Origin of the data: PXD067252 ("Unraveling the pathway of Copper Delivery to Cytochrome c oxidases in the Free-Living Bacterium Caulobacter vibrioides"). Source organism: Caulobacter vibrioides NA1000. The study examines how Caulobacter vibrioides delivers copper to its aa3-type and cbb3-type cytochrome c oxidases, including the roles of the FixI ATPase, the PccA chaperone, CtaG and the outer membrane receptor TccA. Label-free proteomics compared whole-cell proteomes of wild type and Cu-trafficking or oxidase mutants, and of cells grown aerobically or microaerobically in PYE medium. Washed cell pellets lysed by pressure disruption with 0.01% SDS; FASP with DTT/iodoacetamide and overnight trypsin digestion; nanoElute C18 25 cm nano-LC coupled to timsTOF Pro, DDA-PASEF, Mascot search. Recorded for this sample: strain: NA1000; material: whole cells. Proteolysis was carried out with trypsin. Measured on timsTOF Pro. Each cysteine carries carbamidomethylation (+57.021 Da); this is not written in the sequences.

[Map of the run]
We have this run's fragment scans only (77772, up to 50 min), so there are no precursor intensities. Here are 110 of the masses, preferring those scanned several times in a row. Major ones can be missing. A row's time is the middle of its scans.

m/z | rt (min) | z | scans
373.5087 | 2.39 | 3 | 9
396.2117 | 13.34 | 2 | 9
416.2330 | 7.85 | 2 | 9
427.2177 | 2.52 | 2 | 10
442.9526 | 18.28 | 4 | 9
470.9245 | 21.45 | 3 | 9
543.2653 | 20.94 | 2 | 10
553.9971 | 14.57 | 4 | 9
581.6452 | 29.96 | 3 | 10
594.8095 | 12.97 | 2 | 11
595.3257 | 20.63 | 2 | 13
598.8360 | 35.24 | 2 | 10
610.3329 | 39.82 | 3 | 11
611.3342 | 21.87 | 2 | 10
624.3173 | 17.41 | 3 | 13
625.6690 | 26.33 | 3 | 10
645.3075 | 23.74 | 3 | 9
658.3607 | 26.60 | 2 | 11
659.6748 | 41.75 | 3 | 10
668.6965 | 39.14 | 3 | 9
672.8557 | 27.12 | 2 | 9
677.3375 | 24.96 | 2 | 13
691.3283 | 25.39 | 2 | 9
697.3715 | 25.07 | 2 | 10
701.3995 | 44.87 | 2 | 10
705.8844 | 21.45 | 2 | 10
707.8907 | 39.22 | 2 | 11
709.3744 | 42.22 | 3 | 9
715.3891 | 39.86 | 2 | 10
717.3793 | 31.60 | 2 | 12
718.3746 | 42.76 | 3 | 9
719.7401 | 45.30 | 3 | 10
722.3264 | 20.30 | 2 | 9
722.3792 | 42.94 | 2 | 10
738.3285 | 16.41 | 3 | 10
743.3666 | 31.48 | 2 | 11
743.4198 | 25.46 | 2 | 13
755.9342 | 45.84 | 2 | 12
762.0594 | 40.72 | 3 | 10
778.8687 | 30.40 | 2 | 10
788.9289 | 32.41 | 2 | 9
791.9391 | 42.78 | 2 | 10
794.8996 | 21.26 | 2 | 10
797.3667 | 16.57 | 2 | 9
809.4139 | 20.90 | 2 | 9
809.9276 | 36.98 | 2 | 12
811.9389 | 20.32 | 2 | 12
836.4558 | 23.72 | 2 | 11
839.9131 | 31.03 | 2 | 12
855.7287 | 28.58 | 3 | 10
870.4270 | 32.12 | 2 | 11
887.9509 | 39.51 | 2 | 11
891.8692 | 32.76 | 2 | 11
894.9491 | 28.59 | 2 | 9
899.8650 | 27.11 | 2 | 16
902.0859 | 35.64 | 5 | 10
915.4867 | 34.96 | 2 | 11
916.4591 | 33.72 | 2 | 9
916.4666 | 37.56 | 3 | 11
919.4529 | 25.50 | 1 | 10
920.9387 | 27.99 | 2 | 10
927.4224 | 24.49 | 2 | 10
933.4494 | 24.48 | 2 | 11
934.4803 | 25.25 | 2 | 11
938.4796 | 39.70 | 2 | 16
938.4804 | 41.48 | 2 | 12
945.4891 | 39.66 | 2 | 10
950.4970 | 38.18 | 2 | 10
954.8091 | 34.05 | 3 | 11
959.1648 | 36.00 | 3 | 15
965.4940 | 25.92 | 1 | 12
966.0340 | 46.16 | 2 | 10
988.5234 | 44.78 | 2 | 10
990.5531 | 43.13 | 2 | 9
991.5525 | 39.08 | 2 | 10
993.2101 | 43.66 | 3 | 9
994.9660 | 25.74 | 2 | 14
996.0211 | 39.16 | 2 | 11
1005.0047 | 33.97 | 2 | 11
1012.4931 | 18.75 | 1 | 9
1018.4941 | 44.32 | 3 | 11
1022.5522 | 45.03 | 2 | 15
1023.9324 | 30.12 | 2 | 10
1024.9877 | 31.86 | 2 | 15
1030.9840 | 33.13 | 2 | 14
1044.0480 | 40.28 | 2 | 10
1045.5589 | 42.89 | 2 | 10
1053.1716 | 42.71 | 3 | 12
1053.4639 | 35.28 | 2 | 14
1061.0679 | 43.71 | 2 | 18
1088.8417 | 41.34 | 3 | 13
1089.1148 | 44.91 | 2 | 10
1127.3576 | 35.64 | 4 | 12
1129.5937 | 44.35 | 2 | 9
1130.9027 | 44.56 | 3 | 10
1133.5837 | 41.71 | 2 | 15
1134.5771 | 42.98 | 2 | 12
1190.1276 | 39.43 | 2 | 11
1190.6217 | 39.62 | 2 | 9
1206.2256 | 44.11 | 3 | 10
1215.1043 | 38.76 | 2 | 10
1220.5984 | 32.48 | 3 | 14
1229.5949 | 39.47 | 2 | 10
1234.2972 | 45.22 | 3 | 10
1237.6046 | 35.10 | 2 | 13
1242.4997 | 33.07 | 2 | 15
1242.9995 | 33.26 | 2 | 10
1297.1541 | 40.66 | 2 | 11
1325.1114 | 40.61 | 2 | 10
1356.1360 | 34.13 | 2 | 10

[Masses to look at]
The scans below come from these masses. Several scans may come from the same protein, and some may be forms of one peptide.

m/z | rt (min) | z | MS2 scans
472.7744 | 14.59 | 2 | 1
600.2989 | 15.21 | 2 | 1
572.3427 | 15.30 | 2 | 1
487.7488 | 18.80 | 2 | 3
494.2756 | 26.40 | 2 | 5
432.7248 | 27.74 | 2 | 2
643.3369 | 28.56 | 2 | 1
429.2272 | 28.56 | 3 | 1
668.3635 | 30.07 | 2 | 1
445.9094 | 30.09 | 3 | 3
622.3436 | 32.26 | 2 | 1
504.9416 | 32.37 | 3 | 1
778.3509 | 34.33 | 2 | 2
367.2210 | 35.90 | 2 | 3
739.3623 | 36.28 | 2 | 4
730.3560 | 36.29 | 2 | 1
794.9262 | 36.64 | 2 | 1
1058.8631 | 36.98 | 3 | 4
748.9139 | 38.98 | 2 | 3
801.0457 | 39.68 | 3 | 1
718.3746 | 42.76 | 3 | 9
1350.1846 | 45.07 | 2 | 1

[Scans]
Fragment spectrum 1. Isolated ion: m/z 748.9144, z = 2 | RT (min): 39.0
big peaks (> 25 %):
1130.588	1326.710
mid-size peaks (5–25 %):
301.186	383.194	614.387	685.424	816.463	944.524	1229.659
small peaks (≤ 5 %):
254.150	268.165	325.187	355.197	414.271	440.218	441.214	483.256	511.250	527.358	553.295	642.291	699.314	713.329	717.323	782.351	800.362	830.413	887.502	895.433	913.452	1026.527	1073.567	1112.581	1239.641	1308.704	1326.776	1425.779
Ions assigned:
254.150: internal-PVG
268.165: b3+
301.186: y3+
383.194: internal-PVGE
414.271: y4+
511.250: internal-PVGEGA
527.358: y5+
553.295: b6+
614.387: y6+
685.424: y7+
816.463: y8+
887.502: y9+
944.524: y10+
1073.567: y11+
1112.581: y12-H2O+
1130.588: y12+
1229.659: y13+
1308.704: y14-H2O+
1326.710: y14+
1425.779: y15+
Peptide call: AVPVGEGAMASLIGPK
Confidence in the match: 99%
From: Malonyl CoA-acyl carrier protein transacylase (CCNA_01746, A0A0H3C853)

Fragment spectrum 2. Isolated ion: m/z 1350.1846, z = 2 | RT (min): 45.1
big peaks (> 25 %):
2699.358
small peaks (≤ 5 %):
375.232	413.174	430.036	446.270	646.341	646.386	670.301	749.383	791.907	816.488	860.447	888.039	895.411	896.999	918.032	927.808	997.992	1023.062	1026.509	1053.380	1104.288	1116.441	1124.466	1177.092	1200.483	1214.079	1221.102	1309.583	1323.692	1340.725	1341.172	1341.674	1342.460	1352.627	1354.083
Ions assigned:
375.232: y3+
446.270: y4+
646.386: y6+
816.488: y8+
1309.583: b13-H2O+
1341.172: precursor-H2O++
1341.674: precursor-NH3++
2699.358: precursor+
Peptide call: EGPEGDLTLTENAQPALM[Oxidation]AVSLAVTR
Confidence in the match: 60%
From: Malonyl CoA-acyl carrier protein transacylase (CCNA_01746, A0A0H3C853), if the peptide is right

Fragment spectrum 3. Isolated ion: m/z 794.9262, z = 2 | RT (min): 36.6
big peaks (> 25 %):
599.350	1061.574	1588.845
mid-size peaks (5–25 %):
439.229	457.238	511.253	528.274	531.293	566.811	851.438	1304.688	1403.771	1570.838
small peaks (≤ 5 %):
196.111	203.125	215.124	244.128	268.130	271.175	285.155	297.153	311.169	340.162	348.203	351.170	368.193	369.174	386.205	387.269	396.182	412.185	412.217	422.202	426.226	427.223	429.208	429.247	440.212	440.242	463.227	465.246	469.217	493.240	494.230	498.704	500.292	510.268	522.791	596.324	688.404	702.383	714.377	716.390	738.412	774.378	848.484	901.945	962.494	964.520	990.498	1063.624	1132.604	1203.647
Ions assigned:
244.128: internal-TAA
268.130: b3-NH3+
271.175: y2-NH3+
285.155: b3+
348.203: internal-PIH
368.193: b4-H2O+
369.174: b4-NH3+
386.205: b4+
387.269: y3+
426.226: y7++
429.247: a5+
439.229: b5-H2O+
440.212: b5-NH3+
457.238: b5+
463.227: internal-PIHD
510.268: b6-H2O+
511.253: b6-NH3+
528.274: b6+
531.293: y9++
566.811: y10++
599.350: y5+
702.383: y13++
714.377: y6+
738.412: b8+
851.438: y7+
964.520: y8+
990.498: b10+
1061.574: y9+
1132.604: y10+
1203.647: y11+
1304.688: y12+
1403.771: y13+
1588.845: precursor+
Peptide call: ANVTAAPIHDPDVIR
Confidence in the match: 99%
From: Malonyl CoA-acyl carrier protein transacylase (CCNA_01746, A0A0H3C853)

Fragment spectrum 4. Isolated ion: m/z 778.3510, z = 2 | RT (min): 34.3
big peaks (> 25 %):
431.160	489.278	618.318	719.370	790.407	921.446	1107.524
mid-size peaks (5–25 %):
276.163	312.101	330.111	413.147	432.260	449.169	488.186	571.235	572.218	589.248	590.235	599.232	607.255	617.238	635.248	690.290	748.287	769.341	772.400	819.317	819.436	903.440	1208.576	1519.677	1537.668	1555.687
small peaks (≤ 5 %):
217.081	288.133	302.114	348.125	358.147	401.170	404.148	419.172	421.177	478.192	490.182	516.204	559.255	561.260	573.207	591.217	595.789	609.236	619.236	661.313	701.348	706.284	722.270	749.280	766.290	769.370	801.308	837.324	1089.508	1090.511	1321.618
Ions assigned:
217.081: b2+
276.163: y2+
288.133: internal-TW
330.111: b3-H2O+
348.125: b3+
419.172: internal-MTW
421.177: a4+
431.160: b4-H2O+
432.260: y4+
449.169: b4+
489.278: y5+
595.789: y11-H2O++
607.255: a5+
617.238: b5-H2O+
618.318: y6+
635.248: b5+
661.313: y12-H2O++
701.348: y7-H2O+
719.370: y7+
748.287: b6-H2O+
766.290: b6+
769.341: precursor-H2O++
772.400: y8-H2O+
790.407: y8+
819.317: b7-H2O+
837.324: b7+
903.440: y9-H2O+
921.446: y9+
1089.508: y10-H2O+
1090.511: y10-NH3+
1107.524: y10+
1208.576: y11+
1321.618: y12-H2O+
1555.687: precursor+
Peptide call: ESMTWMATEGGVTR
Confidence in the match: 99%
From: Malonyl CoA-acyl carrier protein transacylase (CCNA_01746, A0A0H3C853)

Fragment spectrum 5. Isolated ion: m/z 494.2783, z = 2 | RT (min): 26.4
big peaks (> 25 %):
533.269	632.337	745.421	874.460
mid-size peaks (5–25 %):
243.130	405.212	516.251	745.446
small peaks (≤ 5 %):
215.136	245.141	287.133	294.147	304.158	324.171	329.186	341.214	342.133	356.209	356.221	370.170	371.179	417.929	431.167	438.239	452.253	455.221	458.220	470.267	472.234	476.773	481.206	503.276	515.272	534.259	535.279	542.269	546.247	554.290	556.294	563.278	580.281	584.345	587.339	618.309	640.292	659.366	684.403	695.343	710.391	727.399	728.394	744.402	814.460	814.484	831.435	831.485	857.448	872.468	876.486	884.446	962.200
Ions assigned:
215.136: a2+
243.130: b2+
287.133: y2-NH3+
304.158: y2+
356.221: b3+
405.212: y3+
516.251: y4-NH3+
533.269: y4+
632.337: y5+
684.403: b6+
727.399: y6-H2O+
728.394: y6-NH3+
745.421: y6+
857.448: y7-NH3+
874.460: y7+
Peptide call: LELVQTER
Confidence in the match: 99%
From: TonB-dependent receptor (CCNA_00214, A0A0H3C421)

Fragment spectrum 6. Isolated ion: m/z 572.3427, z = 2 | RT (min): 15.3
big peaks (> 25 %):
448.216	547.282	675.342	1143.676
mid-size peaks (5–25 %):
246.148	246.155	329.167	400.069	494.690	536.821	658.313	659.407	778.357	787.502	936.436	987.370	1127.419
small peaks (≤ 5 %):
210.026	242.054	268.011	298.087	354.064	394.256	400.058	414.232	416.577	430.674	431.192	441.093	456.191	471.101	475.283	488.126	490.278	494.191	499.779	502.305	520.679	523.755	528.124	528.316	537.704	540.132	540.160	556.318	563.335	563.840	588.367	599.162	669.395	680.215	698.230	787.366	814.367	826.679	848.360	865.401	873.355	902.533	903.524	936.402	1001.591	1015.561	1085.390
Ions assigned:
394.256: y7++
475.283: y4+
490.278: b10-H2O++
528.316: y10-NH3++
536.821: y10++
556.318: b6+
563.335: precursor-H2O++
563.840: precursor-H2O++ M+1
588.367: y5+
659.407: y6+
669.395: b7+
787.502: y7+
902.533: y8+
1001.591: y9+
1143.676: precursor+
Peptide call: AAVDKAIEKAK
Confidence in the match: 90%
From: Malonyl CoA-acyl carrier protein transacylase (CCNA_01746, A0A0H3C853)

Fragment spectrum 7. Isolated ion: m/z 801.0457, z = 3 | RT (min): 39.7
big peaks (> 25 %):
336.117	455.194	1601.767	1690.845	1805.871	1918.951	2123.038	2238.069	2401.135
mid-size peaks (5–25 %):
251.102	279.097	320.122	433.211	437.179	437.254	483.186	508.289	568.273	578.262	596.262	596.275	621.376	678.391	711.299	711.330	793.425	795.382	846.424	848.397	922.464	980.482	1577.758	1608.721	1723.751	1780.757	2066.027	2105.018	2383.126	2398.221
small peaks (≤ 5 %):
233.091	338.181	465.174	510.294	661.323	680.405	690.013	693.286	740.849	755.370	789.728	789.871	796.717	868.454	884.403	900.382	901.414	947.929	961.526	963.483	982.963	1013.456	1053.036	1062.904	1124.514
Ions assigned:
251.102: a2+
279.097: b2+
320.122: internal-DGF
336.117: b3+
338.181: y2+
433.211: internal-DGFI
437.254: y3+
455.194: a4+
465.174: b4-H2O+
483.186: b4+
508.289: y4+
578.262: b5-H2O+
596.275: b5+
621.376: y5+
678.391: y6+
693.286: b6-H2O+
711.299: b6+
711.330: y13++
793.425: y7+
795.382: precursor-NH3+++
922.464: y8+
980.482: b8+
982.963: b18++
1053.036: y19-H2O++
1577.758: y14+
1608.721: b14+
1690.845: y15+
1723.751: b15+
1780.757: b16+
1805.871: y16+
1918.951: y17+
2066.027: y18+
2105.018: y19-H2O+
2123.038: y19+
2238.069: y20+
2401.135: precursor+
Peptide call: YDGFIDLRPTGDEEDGLAVYR
Confidence in the match: 99%
From: TonB-dependent receptor (CCNA_00214, A0A0H3C421)

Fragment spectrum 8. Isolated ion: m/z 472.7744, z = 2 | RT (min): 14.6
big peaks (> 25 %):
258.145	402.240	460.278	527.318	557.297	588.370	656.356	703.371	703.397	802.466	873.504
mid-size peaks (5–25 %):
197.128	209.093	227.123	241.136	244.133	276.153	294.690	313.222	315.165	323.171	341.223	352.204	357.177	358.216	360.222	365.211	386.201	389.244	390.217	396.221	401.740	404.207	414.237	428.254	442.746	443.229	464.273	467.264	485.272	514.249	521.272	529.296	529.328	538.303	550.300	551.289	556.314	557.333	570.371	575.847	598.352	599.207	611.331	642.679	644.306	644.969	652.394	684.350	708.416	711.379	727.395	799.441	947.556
Against scan 6, the neutral mass is about 199.14 Da lighter. The peaks in common include that scan's b6+. Moved by the same mass, divided by the ion's charge: that scan's y4+ to 276.153 (y2+ here), y6+ to 460.278 (y4+ here), y7+ to 588.370 (y5+ here), y7++ to 294.690 (y5++ here), y8+ to 703.397 (y6+ here).
Ions assigned:
258.145: y2-H2O+
276.153: y2+
294.690: y5++
313.222: internal-KAI
315.165: internal-DKA
352.204: y6++
357.177: b4+
389.244: y3+
401.740: y7++
414.237: internal-AVDK
428.254: y8-H2O++
460.278: y4+
467.264: b5-H2O+
485.272: b5+
538.303: b6-H2O+
556.314: b6+
570.371: y5-H2O+
588.370: y5+
703.397: y6+
802.466: y7+
873.504: y8+
Peptide call: AAVDKAIEK
Confidence in the match: 95%
From: Malonyl CoA-acyl carrier protein transacylase (CCNA_01746, A0A0H3C853)

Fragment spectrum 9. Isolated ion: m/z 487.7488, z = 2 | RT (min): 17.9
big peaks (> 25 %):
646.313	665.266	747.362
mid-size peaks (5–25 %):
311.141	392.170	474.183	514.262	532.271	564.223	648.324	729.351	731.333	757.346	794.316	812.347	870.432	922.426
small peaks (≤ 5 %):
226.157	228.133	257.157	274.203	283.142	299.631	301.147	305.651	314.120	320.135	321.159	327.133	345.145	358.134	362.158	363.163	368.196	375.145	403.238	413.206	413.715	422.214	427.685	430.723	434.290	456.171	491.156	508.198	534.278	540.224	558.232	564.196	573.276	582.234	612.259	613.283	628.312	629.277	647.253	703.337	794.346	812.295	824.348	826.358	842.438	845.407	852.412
Ions assigned:
228.133: b2+
257.157: y2-NH3+
422.214: y7-NH3++
430.723: y7++
474.183: internal-TNEE
514.262: y4-H2O+
532.271: y4+
646.313: y5+
729.351: y6-H2O+
747.362: y6+
842.438: y7-H2O+
Peptide call: NLTNEEVR
Confidence in the match: 99%
From: TonB-dependent receptor (CCNA_00214, A0A0H3C421)

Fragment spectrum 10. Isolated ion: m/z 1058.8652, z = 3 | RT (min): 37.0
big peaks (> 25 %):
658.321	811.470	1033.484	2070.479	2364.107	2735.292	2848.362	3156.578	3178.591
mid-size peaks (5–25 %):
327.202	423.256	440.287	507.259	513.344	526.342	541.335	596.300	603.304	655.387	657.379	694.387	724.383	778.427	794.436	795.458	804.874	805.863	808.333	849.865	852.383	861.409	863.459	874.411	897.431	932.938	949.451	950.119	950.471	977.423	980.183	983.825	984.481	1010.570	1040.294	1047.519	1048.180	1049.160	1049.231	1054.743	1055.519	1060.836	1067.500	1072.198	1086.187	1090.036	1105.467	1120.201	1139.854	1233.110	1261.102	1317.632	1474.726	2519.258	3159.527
Ions assigned:
327.202: b3+
423.256: b4-NH3+
440.287: b4+
513.344: a5+
541.335: b5+
655.387: b6+
658.321: y6+
694.387: b7-H2O+
794.436: b8-NH3+
804.874: y15++
811.470: b8+
861.409: y16++
1033.484: y20++
1090.036: y21++
1317.632: y26++
2364.107: y23+
2735.292: y27+
2848.362: y28+
Peptide call: VQVLTNGVGQIDASALSPDHQVATDPGEAER
Confidence in the match: 90%
From: TonB-dependent receptor (CCNA_00214, A0A0H3C421)

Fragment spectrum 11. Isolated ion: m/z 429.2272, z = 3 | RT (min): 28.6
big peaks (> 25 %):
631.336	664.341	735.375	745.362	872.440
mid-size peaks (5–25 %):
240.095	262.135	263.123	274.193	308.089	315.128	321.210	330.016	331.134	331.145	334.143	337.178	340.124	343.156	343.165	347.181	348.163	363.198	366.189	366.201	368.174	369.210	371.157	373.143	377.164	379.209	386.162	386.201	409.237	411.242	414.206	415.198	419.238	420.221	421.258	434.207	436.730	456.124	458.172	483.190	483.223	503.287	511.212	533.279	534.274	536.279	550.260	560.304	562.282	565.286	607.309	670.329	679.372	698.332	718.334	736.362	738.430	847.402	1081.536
Ions assigned:
315.128: internal-AGAD
379.209: internal-LHAG
421.258: y3+
436.730: y8++
533.279: b5-H2O+
534.274: b5-NH3+
536.279: y4+
607.309: y5+
664.341: y6+
735.375: y7+
847.402: b9-H2O+
872.440: y8+
1081.536: y10-H2O+
Peptide call: SVNLHAGADFVR
Confidence in the match: 99%
From: TonB-dependent receptor (CCNA_00214, A0A0H3C421)

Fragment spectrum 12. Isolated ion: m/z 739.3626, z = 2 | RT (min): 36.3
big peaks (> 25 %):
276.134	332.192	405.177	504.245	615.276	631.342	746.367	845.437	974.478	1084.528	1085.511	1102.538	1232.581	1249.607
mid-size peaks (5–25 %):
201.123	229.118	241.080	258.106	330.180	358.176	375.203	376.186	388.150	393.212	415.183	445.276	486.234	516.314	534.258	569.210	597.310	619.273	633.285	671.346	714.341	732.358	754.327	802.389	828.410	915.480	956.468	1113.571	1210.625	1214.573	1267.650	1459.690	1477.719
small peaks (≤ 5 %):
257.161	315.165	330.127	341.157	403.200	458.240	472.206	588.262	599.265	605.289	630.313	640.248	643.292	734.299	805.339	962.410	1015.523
Ions assigned:
201.123: a2+
229.118: b2+
257.161: y2-H2O+
276.134: internal-FQ
315.165: y3-NH3+
330.127: internal-VDD
332.192: y3+
358.176: b3-H2O+
375.203: internal-VFQ
376.186: b3+
405.177: internal-FQE
415.183: internal-DDAL
445.276: y4+
472.206: internal-QEVD
486.234: b4-H2O+
504.245: b4+
516.314: y5+
605.289: a5+
615.276: b5-H2O+
631.342: y6+
633.285: b5+
714.341: b6-H2O+
732.358: b6+
746.367: y7+
828.410: y8-NH3+
845.437: y8+
956.468: y9-H2O+
962.410: b8+
974.478: y9+
1084.528: y10-H2O+
1085.511: y10-NH3+
1102.538: y10+
1232.581: y11-NH3+
1249.607: y11+
1477.719: precursor+
Peptide call: EVFQEVDDALGQK
Confidence in the match: 99%
From: Malonyl CoA-acyl carrier protein transacylase (CCNA_01746, A0A0H3C853)

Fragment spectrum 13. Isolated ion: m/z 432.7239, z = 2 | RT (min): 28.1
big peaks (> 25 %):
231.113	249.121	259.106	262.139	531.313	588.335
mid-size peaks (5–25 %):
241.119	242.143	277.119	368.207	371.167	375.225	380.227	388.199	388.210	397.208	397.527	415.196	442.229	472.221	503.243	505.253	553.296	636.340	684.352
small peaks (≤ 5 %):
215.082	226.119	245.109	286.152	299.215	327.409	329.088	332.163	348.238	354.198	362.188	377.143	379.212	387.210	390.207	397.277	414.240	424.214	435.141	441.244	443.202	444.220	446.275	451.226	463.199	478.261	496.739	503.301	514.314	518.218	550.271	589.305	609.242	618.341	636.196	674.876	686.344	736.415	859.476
Ions assigned:
245.109: y2-NH3+
249.121: a2+
259.106: b2-H2O+
262.139: y2+
277.119: b2+
368.207: y7++
375.225: y3+
414.240: y4-H2O+
415.196: b4-H2O+
424.214: precursor-NH3++
472.221: b5-H2O+
531.313: y5+
588.335: y6+
Peptide call: EFGVGIDK
Confidence in the match: 90%
From: Malonyl CoA-acyl carrier protein transacylase (CCNA_01746, A0A0H3C853)

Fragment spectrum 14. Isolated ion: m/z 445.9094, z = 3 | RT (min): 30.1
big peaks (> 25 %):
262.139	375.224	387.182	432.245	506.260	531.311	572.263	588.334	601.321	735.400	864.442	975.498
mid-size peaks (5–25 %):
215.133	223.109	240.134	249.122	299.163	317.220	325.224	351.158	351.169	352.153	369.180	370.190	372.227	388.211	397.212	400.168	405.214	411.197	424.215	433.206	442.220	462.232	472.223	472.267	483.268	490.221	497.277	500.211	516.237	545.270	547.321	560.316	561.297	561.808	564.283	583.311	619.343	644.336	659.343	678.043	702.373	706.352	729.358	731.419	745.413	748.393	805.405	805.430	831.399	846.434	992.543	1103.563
Against scan 13, the neutral mass is about 471.27 Da heavier. Recurring here: scan 13's y2+, y3+, y5+ and y6+. Shifted by that mass: that scan's b2+ to 748.393 (b6+ here).
Ions assigned:
262.139: y2+
375.224: y3+
405.214: internal-KEF
424.215: y8-NH3++
432.245: y4+
433.206: internal-EFGV
462.232: internal-KEFG
472.267: b4+
531.311: y5+
561.297: y10++
583.311: b5-H2O+
588.334: y6+
601.321: b5+
735.400: y7+
748.393: b6+
805.405: b7+
846.434: y8-H2O+
864.442: y8+
975.498: y9-NH3+
992.543: y9+
1103.563: y10-H2O+
Peptide call: TLEKEFGVGIDK
Confidence in the match: 99%
From: Malonyl CoA-acyl carrier protein transacylase (CCNA_01746, A0A0H3C853)

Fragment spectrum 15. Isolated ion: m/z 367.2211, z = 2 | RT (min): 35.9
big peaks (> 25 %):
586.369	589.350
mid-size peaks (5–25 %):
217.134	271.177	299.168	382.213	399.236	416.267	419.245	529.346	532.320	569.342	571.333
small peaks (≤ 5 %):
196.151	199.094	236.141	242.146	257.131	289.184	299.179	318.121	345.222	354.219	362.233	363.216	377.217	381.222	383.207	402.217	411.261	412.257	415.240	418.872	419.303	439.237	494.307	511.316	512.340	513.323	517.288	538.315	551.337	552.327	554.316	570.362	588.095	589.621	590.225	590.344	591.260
Ions assigned: no assignments
Peptide call: unassigned

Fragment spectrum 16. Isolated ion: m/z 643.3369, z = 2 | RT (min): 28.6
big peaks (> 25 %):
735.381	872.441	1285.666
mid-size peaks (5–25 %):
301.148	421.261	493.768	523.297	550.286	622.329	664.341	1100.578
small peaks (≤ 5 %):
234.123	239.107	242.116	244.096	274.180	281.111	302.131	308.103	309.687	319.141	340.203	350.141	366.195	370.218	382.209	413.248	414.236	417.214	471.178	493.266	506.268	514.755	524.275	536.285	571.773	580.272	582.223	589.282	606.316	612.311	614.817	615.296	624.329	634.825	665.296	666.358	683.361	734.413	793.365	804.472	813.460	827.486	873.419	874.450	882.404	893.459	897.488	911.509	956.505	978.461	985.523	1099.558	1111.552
Same neutral mass as scan 11, in a different charge state and at about the same time. Recurring here: scan 11's y3+, y4+, y6+, y7+ and y8+.
Ions assigned:
301.148: b3+
414.236: b4+
421.261: y3+
493.266: y9++
536.285: y4+
550.286: y10++
622.329: b6+
634.825: precursor-NH3++
664.341: y6+
735.381: y7+
872.441: y8+
985.523: y9+
1099.558: y10+
1111.552: b11+
1285.666: precursor+
Peptide call: SVNLHAGADFVR
Confidence in the match: 99%
From: TonB-dependent receptor (CCNA_00214, A0A0H3C421)

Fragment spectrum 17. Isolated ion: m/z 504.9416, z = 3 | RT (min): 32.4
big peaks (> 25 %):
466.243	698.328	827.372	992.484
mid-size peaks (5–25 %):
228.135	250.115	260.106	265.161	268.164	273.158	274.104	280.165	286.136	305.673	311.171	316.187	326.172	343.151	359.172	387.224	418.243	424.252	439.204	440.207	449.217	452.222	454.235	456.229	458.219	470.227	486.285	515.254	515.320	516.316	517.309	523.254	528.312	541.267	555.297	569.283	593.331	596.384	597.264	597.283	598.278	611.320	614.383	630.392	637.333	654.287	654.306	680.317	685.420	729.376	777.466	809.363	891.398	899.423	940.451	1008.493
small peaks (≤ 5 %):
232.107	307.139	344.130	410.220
Compared with scan 1, the neutral mass is about 15.99 Da heavier. Shared peaks include that scan's b3+, y6+ and y7+.
Ions assigned:
268.164: b3+
424.252: b5+
614.383: y6+
685.420: y7+
899.423: b10+
Peptide call: AVPVGEGAM[Oxidation]ASLIGPK
Confidence in the match: 90%
From: Malonyl CoA-acyl carrier protein transacylase (CCNA_01746, A0A0H3C853)

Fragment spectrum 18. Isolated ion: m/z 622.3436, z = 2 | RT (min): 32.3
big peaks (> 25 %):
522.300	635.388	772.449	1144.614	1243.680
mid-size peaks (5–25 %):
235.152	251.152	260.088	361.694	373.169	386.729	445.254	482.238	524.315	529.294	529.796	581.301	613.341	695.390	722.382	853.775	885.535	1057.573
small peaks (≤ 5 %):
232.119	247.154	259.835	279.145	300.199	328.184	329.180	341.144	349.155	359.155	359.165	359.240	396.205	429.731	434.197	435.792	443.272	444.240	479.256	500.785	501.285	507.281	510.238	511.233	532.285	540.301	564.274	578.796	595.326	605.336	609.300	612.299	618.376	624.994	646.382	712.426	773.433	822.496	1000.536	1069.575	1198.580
Ions assigned:
251.152: internal-LH
260.088: internal-SGD
341.144: b4-H2O+
359.155: b4+
359.240: y3+
361.694: b7++
386.729: y6++
443.272: y7++
500.785: y8++
501.285: y8++ M+1
522.300: y4+
529.294: y9++
529.796: y9++ M+1
581.301: a6+
609.300: b6+
613.341: precursor-H2O++
635.388: y5+
722.382: b7+
772.449: y6+
885.535: y7+
1057.573: y9+
1069.575: b10+
1144.614: y10+
1243.680: precursor+
Peptide call: VSGDLHLYIAR
Confidence in the match: 99%
From: TonB-dependent receptor (CCNA_00214, A0A0H3C421)

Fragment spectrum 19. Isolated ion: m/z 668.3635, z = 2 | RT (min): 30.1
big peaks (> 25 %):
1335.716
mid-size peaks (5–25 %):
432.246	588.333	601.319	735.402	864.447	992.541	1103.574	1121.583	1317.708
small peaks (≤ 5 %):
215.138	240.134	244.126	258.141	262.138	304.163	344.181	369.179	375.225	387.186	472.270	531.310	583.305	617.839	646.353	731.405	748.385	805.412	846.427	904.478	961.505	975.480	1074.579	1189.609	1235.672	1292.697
Same neutral mass as scan 14, in a different charge state and at about the same time. Recurring here: that scan's y2+, y3+, y4+, y5+, y6+, y7+, y8+ and y9+.
Ions assigned:
215.138: b2+
244.126: y2-H2O+
262.138: y2+
304.163: internal-FGV
344.181: b3+
369.179: internal-EKE-H2O
375.225: y3+
387.186: internal-EKE
432.246: y4+
472.270: b4+
531.310: y5+
583.305: b5-H2O+
588.333: y6+
601.319: b5+
617.839: y11++
735.402: y7+
748.385: b6+
805.412: b7+
846.427: y8-H2O+
864.447: y8+
904.478: b8+
961.505: b9+
992.541: y9+
1074.579: b10+
1103.574: y10-H2O+
1121.583: y10+
1189.609: b11+
1335.716: precursor+
Peptide call: TLEKEFGVGIDK
Confidence in the match: 99%
From: Malonyl CoA-acyl carrier protein transacylase (CCNA_01746, A0A0H3C853)

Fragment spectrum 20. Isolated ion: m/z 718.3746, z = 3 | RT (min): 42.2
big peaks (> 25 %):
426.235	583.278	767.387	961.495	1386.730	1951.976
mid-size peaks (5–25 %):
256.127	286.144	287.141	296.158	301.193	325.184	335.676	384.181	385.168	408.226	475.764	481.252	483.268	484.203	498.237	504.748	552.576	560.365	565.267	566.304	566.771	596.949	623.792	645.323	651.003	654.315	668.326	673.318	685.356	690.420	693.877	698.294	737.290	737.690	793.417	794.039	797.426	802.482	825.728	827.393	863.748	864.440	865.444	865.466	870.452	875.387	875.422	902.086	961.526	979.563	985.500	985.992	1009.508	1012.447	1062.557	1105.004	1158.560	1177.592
Ions assigned:
426.235: internal-PLNT
481.252: y9++
484.203: internal-PDAEA
668.326: b7+
685.356: y13-NH3++
693.877: y13++
767.387: b8+
793.417: y7+
864.440: b9+
870.452: y17-NH3++
961.495: y9+
1062.557: y10+
1158.560: y11-H2O+
1386.730: y13+
1951.976: y19-NH3+
Peptide call: IAPDAEAVPLNTPADLEAFAK
Confidence in the match: 90%
From: Malonyl CoA-acyl carrier protein transacylase (CCNA_01746, A0A0H3C853)

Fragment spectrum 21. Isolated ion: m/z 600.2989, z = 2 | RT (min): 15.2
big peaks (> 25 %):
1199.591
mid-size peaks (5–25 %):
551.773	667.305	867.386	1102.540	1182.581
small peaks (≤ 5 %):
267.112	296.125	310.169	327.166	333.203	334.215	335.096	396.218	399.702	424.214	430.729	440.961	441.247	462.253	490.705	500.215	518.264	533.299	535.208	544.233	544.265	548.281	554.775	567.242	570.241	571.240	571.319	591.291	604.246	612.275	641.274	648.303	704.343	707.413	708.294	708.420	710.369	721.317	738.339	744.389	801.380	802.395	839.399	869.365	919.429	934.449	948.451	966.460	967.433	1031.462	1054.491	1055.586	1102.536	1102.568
Ions assigned:
424.214: b5+
462.253: y4+
533.299: y5+
551.773: y11++
591.291: precursor-H2O++
667.305: b7+
721.317: b8-NH3+
738.339: b8+
867.386: b9+
934.449: y9+
948.451: b10-H2O+
966.460: b10+
1102.536: y11+
1199.591: precursor+
Peptide call: PPASAQDAEVSK
Confidence in the match: 99%
From: TonB-dependent receptor (CCNA_00214, A0A0H3C421)

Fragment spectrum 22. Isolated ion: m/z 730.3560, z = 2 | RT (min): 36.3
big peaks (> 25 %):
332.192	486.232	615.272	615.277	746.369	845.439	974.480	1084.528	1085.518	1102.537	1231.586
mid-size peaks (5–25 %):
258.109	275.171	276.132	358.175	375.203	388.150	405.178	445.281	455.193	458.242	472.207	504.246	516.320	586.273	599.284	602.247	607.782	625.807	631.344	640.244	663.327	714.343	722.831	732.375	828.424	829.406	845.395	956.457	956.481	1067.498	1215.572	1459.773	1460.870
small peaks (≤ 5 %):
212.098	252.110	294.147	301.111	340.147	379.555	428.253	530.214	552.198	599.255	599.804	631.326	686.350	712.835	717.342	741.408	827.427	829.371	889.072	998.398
Against scan 12, the neutral mass is about 18.01 Da lighter. The peaks in common include scan 12's y3+, y4+, y5+, y6+, y7+, y8+, y9+ and y10+. Moved by the same mass: that scan's b3+ to 358.175, b4+ to 486.232, b5+ to 615.277, b6+ to 714.343.
Ions assigned:
258.109: internal-QE
275.171: y2+
276.132: internal-FQ
332.192: y3+
358.175: b3+
375.203: internal-VFQ
405.178: internal-FQE
428.253: y4-NH3+
445.281: y4+
458.242: a4+
486.232: b4+
504.246: internal-VFQE
516.320: y5+
615.277: b5+
631.344: y6+
686.350: a6+
714.343: b6+
746.369: y7+
827.427: y8-H2O+
828.424: y8-NH3+
829.371: b7+
845.439: y8+
956.457: y9-H2O+
974.480: y9+
998.398: b9-NH3+
1084.528: y10-H2O+
1085.518: y10-NH3+
1102.537: y10+
1231.586: y11-H2O+
Peptide call: E[Dehydrated]VFQEVDDALGQK
Confidence in the match: 60%
Could also be: EVFQE[Dehydrated]VDDALGQK - 15%
The fragments leave the site open.
From: Malonyl CoA-acyl carrier protein transacylase (CCNA_01746, A0A0H3C853), if the peptide is right

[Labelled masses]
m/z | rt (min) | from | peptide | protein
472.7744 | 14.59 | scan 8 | AAVDKAIEK | Malonyl CoA-acyl carrier protein transacylase (A0A0H3C853)
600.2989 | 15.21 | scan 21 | PPASAQDAEVSK | TonB-dependent receptor (A0A0H3C421)
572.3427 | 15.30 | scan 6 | AAVDKAIEKAK | Malonyl CoA-acyl carrier protein transacylase (A0A0H3C853)
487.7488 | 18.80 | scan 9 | NLTNEEVR | TonB-dependent receptor (A0A0H3C421)
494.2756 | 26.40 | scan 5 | LELVQTER | TonB-dependent receptor (A0A0H3C421)
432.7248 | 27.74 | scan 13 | EFGVGIDK | Malonyl CoA-acyl carrier protein transacylase (A0A0H3C853)
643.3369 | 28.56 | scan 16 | SVNLHAGADFVR | TonB-dependent receptor (A0A0H3C421)
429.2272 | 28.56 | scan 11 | SVNLHAGADFVR | TonB-dependent receptor (A0A0H3C421)
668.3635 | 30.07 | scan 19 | TLEKEFGVGIDK | Malonyl CoA-acyl carrier protein transacylase (A0A0H3C853)
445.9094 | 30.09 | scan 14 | TLEKEFGVGIDK | Malonyl CoA-acyl carrier protein transacylase (A0A0H3C853)
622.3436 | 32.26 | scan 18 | VSGDLHLYIAR | TonB-dependent receptor (A0A0H3C421)
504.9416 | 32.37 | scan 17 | AVPVGEGAM[Oxidation]ASLIGPK | Malonyl CoA-acyl carrier protein transacylase (A0A0H3C853)
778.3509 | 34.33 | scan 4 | ESMTWMATEGGVTR | Malonyl CoA-acyl carrier protein transacylase (A0A0H3C853)
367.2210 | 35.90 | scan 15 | unlabelled | -
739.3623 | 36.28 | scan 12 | EVFQEVDDALGQK | Malonyl CoA-acyl carrier protein transacylase (A0A0H3C853)
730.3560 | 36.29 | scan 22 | E[Dehydrated]VFQEVDDALGQK (uncertain) | Malonyl CoA-acyl carrier protein transacylase (A0A0H3C853), if the peptide is right
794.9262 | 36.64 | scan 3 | ANVTAAPIHDPDVIR | Malonyl CoA-acyl carrier protein transacylase (A0A0H3C853)
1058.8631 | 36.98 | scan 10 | VQVLTNGVGQIDASALSPDHQVATDPGEAER | TonB-dependent receptor (A0A0H3C421)
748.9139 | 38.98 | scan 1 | AVPVGEGAMASLIGPK | Malonyl CoA-acyl carrier protein transacylase (A0A0H3C853)
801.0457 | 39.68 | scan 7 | YDGFIDLRPTGDEEDGLAVYR | TonB-dependent receptor (A0A0H3C421)
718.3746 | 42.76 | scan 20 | IAPDAEAVPLNTPADLEAFAK | Malonyl CoA-acyl carrier protein transacylase (A0A0H3C853)
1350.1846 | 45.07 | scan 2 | EGPEGDLTLTENAQPALM[Oxidation]AVSLAVTR (uncertain) | Malonyl CoA-acyl carrier protein transacylase (A0A0H3C853), if the peptide is right

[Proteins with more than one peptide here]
- Scans 1, 3, 4, 6, 8, 12, 13, 14, 17, 19 and 20: 9 peptides of Malonyl CoA-acyl carrier protein transacylase (CCNA_01746, A0A0H3C853). These scans cover residues 30-42, 75-86, 126-141, 178-188, 233-247, 262-275 and 292-312 of its 314 residues. Scans 2 and 22 may belong here too.
- Scans 5, 7, 9, 10, 11, 16, 18 and 21: 7 peptides of TonB-dependent receptor (CCNA_00214, A0A0H3C421). These scans cover residues 29-40, 107-137, 356-363, 504-535, 561-572 and 649-656 of its 681 residues.